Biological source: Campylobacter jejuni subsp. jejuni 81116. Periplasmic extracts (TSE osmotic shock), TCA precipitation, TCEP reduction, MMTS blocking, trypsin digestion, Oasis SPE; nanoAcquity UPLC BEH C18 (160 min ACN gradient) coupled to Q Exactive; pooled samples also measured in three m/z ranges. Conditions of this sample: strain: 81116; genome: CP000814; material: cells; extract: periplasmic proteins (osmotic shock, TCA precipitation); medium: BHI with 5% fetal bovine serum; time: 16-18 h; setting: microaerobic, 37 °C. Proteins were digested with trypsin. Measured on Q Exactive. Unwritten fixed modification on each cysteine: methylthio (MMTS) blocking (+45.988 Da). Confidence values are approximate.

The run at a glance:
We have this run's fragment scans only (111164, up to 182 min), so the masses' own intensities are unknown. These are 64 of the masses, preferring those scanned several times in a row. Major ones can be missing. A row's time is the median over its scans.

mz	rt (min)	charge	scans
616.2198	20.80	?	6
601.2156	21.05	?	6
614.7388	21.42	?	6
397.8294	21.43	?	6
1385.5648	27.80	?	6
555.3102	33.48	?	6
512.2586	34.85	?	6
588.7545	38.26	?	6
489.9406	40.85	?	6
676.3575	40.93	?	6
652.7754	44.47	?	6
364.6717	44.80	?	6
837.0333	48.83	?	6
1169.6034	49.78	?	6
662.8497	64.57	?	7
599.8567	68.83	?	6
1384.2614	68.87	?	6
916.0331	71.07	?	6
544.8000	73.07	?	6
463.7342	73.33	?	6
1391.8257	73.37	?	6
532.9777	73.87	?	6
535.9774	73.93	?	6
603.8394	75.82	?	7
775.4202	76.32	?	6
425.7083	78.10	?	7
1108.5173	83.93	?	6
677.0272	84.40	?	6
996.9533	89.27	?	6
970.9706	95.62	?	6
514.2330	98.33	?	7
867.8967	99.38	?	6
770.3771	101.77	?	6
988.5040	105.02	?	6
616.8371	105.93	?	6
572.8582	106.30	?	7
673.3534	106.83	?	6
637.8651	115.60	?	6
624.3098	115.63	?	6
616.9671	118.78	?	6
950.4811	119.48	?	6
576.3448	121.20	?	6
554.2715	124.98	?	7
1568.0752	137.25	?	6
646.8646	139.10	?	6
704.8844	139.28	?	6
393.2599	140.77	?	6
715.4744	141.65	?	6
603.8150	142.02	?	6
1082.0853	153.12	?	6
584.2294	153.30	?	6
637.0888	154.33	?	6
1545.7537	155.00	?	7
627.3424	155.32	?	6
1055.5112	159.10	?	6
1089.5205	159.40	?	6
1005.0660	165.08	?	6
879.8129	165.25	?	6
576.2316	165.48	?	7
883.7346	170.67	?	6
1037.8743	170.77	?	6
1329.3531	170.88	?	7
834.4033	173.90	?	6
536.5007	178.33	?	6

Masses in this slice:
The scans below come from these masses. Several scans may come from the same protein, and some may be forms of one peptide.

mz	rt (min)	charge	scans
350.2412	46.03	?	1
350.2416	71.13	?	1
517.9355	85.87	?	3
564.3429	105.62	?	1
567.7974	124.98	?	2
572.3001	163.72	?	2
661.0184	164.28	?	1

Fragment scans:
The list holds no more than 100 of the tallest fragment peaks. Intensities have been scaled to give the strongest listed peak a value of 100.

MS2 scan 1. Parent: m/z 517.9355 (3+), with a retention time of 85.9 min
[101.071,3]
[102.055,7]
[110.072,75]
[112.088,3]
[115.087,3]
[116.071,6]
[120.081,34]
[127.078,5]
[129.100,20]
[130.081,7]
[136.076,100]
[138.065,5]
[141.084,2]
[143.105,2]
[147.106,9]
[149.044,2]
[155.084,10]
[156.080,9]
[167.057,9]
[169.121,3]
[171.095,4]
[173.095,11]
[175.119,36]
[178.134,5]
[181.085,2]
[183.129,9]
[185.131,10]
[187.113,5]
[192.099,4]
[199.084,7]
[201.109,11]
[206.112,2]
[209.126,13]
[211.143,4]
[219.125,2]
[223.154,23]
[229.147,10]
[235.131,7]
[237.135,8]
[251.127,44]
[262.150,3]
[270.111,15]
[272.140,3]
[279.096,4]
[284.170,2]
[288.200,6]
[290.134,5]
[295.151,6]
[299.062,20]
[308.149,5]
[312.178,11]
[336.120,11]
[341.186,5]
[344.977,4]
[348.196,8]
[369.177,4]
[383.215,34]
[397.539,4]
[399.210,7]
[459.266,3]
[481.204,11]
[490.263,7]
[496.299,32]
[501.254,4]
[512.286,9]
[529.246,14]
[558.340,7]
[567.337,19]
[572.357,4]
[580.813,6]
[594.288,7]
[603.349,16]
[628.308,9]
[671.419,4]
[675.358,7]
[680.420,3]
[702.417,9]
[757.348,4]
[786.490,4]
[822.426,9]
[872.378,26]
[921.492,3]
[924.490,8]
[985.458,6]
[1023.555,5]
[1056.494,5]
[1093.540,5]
Likeliest peptide: DYIHVEDLALAHR, probability 99%
Protein: UDP-glucose 4-epimerase (galE, A0A5Y9FB76)
Assigned peaks:
102.055	imm(E)
110.072	imm(H)
112.088	imm(R-17)
136.076	imm(Y)
175.119	y1
237.135	internal HV
279.096	b2
284.170	y5^2
295.151	y2-17
312.178	y2
383.215	y3
481.204	internal HVED
496.299	y4
512.286	y9^2
529.246	b4
567.337	y5
580.813	y10^2
628.308	b5
680.420	y6
757.348	b6
872.378	b7
924.490	y8
985.458	b8
1023.555	y9
1056.494	b9

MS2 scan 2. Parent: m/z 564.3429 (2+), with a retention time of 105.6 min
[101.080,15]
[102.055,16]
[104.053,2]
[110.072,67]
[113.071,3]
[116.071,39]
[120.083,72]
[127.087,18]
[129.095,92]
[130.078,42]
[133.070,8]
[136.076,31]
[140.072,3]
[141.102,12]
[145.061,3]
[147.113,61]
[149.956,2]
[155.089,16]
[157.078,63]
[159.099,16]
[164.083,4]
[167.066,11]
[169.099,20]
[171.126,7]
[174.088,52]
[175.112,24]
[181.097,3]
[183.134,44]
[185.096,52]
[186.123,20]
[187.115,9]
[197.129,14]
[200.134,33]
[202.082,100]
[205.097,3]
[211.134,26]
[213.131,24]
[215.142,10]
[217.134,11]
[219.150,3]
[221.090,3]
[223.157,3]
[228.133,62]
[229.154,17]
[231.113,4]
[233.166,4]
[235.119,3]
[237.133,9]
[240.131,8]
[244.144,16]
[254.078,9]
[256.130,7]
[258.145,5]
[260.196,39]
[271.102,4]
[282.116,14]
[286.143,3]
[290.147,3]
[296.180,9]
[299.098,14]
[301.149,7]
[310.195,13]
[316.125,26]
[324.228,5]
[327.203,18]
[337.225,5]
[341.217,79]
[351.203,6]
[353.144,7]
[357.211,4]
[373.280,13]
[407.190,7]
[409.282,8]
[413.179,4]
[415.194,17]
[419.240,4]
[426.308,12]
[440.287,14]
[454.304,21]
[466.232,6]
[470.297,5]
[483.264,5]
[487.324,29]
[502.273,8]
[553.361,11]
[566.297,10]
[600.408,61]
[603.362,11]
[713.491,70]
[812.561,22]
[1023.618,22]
Likeliest peptide: NSNVILNIIK, probability 99%
Protein: DJ-1 family protein (AA929_06815, A0A5T1SI57)
Assigned peaks:
147.113	y1
174.088	a2
202.082	b2
260.196	y2
299.098	b3-17
301.149	internal SNV
316.125	b3
327.203	internal NVI
341.217	internal ILN
373.280	y3
415.194	b4
440.287	internal NVIL
454.304	internal ILNI
470.297	y4-17
487.324	y4
600.408	y5
713.491	y6
812.561	y7

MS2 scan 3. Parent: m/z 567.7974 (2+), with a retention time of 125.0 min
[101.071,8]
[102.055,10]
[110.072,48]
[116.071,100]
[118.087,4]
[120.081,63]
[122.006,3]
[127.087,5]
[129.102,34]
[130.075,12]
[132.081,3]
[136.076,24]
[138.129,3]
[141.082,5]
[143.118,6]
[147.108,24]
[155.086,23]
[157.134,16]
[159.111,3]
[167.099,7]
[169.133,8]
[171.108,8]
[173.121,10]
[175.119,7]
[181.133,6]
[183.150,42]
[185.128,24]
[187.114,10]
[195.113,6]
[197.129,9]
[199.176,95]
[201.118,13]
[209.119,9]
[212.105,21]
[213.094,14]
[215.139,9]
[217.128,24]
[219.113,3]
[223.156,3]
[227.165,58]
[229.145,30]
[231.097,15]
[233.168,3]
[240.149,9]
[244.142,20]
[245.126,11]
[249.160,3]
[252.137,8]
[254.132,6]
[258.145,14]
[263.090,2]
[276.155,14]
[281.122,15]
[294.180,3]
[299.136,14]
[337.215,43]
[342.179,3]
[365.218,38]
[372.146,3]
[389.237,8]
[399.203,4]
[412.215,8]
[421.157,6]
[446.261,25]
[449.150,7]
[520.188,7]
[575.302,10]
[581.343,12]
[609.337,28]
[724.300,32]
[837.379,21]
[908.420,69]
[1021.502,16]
Likeliest peptide: ILALCEGLEK, probability 99%
Protein: Gamma-glutamyl phosphate reductase (proA, P53000)
Assigned peaks:
102.055	imm(E)
129.102	y1-18
258.145	y2-18
276.155	y2
389.237	y3
446.261	y4
575.302	y5
724.300	y6
837.379	y7
908.420	y8
1021.502	y9

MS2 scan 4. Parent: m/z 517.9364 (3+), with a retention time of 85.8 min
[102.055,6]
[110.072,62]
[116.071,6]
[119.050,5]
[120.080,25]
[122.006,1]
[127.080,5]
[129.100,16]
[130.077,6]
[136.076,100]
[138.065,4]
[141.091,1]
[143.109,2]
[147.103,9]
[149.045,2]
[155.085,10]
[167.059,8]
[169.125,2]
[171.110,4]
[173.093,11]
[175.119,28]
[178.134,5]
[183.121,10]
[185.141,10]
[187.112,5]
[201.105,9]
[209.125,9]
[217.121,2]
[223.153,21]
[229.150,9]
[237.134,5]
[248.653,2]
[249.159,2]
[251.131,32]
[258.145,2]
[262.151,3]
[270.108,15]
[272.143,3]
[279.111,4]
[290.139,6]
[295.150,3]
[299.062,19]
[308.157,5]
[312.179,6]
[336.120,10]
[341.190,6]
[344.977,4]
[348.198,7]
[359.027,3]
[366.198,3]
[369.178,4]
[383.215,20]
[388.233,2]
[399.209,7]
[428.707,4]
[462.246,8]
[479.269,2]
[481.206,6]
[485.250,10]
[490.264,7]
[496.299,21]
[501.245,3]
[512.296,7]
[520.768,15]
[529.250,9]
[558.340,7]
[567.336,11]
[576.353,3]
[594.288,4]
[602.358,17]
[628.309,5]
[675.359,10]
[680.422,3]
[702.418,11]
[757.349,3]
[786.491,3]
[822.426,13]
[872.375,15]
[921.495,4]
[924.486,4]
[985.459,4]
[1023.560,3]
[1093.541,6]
The same precursor as scan 1 and at about the same time. Shared peaks include that scan's y1, y2, y3, y4, y5, y6, y8 and y9.
Likeliest peptide: DYIHVEDLALAHR, probability 99%
Protein: UDP-glucose 4-epimerase (galE, A0A5Y9FB76)
Assigned peaks:
102.055	imm(E)
110.072	imm(H)
136.076	imm(Y)
175.119	y1
248.653	y4^2
295.150	y2-17
312.179	y2
383.215	y3
479.269	y4-17
481.206	internal HVED
496.299	y4
567.336	y5
628.309	b5
680.422	y6
757.349	b6
872.375	b7
924.486	y8
985.459	b8
1023.560	y9

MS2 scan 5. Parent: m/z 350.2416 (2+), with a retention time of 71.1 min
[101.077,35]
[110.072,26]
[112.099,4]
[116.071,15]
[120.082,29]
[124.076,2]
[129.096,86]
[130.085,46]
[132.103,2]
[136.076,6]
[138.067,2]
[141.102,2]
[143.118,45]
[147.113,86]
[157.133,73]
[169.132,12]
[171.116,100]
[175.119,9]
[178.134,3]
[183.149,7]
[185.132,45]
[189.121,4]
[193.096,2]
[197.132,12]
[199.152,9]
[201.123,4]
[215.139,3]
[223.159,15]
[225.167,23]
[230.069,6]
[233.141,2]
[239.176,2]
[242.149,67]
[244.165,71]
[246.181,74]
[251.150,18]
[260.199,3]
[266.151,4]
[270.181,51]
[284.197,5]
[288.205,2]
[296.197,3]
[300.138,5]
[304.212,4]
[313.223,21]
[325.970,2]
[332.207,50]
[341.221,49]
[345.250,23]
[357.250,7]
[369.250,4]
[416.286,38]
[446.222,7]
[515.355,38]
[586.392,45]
Likeliest peptide: IAGLVVK, probability 98%
Protein: GTPase Der (der, A0AAD2QX85)
Assigned peaks:
130.085	y1-17
147.113	y1
157.133	a2
242.149	b3
246.181	y2
270.181	internal GLV
341.221	internal AGLV
345.250	y3
369.250	internal GLVV
515.355	y5
586.392	y6

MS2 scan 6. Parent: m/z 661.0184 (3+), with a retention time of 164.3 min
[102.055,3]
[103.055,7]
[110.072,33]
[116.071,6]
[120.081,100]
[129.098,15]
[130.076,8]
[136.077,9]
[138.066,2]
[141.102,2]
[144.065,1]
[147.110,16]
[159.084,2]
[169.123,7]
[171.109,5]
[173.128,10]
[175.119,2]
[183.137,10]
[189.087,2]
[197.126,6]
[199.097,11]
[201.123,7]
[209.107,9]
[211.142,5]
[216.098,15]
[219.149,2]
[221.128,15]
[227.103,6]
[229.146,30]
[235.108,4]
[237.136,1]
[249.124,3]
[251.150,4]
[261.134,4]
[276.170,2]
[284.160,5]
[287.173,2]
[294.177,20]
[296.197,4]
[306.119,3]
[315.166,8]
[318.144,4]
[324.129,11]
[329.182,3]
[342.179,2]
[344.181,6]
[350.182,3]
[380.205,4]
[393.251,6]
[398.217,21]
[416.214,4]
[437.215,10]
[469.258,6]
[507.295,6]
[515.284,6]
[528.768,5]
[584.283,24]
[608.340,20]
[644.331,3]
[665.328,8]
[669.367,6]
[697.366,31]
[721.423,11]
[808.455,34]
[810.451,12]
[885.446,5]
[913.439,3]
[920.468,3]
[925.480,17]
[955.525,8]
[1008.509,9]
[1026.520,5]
Likeliest peptide: FIHADLLDTFSLTNVFK, probability 99%
Protein: UDP-glucose 4-epimerase (galE, A0A5Y9FB76)
Assigned peaks:
110.072	imm(H)
120.081	imm(F)
173.128	internal SL-28
197.126	y3^2
201.123	internal SL
216.098	internal TN
221.128	internal TF-28
235.108	internal FS
249.124	internal TF
251.150	internal IH
276.170	y2-18
294.177	y2
315.166	internal TNV
324.129	internal HAD
329.182	internal LTN
380.205	b3-18
393.251	y3
398.217	b3
416.214	internal SLTN
437.215	internal IHAD
469.258	b4
507.295	y4
584.283	b5
608.340	y5
669.367	a6
697.366	b6
721.423	y6
808.455	y7
810.451	b7
925.480	b8
955.525	y8
1008.509	b9-18
1026.520	b9

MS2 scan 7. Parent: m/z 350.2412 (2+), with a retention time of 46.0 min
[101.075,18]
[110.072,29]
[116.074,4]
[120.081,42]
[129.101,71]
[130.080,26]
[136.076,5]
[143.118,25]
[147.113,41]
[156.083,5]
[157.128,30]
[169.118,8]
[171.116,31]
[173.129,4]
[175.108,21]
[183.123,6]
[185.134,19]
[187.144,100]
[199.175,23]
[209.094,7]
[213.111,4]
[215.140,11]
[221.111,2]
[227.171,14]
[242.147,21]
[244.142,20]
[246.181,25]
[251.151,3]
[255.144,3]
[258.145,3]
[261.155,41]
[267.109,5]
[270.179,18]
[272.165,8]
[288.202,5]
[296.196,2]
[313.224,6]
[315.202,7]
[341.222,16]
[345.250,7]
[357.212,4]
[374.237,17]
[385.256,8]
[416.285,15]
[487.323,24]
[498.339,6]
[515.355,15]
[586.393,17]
Same precursor as scan 5, but 25 min earlier. Shared peaks include scan 5's b3, y1, y2, y3, y5 and y6.
Likeliest peptide: IAGLVVK, probability 90%
Protein: GTPase Der (der, A0AAD2QX85)
Assigned peaks:
129.101	y1-18
147.113	y1
242.147	b3
246.181	y2
345.250	y3
515.355	y5
586.393	y6

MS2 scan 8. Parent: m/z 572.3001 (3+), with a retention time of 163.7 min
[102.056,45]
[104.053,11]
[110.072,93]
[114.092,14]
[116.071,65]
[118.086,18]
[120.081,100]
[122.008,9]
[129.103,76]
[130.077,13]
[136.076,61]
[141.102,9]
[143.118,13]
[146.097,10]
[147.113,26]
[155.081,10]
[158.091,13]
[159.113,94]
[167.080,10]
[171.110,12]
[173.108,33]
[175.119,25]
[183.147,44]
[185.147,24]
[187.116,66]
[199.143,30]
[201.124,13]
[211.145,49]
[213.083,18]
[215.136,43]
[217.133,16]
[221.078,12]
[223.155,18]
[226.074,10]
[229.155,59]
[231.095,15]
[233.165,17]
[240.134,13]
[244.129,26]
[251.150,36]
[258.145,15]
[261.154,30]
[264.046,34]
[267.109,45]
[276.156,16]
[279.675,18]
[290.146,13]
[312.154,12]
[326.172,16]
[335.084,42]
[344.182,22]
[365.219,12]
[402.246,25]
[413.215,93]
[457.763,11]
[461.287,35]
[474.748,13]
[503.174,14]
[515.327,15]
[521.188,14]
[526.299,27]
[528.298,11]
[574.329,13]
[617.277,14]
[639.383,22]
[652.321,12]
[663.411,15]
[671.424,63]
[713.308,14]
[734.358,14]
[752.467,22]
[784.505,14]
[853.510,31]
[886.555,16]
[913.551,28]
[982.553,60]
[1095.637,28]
Likeliest peptide: VSVCNALETLLIHEK, probability 98%
Protein: Gamma-glutamyl phosphate reductase (proA, P53000)
Assigned peaks:
102.056	imm(E)
110.072	imm(H)
129.103	y1-18
147.113	y1
159.113	a2
258.145	y2-18
276.156	y2
326.172	internal LET-18
335.084	internal CNA
344.182	internal LET
413.215	y3
526.299	y4
639.383	y5
752.467	y6
853.510	y7
982.553	y8
1095.637	y9

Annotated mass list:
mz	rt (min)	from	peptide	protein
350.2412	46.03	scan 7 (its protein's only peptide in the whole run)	IAGLVVK	der (rests on one peptide)
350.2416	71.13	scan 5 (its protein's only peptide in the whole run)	IAGLVVK	der (rests on one peptide)
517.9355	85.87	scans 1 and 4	DYIHVEDLALAHR	galE
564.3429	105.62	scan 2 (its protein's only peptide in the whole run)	NSNVILNIIK	DJ-1 family protein (A0A5T1SI57) (rests on one peptide)
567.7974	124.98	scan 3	ILALCEGLEK	proA
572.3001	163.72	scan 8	VSVCNALETLLIHEK	proA
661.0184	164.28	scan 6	FIHADLLDTFSLTNVFK	galE

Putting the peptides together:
- Scans 1, 4 and 6: 2 peptides of UDP-glucose 4-epimerase (galE, A0A5Y9FB76). These scans cover residues 48-64 and 223-235 of its 324 residues.
- Scans 3 and 8: 2 peptides of Gamma-glutamyl phosphate reductase (proA, P53000). These scans cover residues 69-78 and 243-257 of its 410 residues.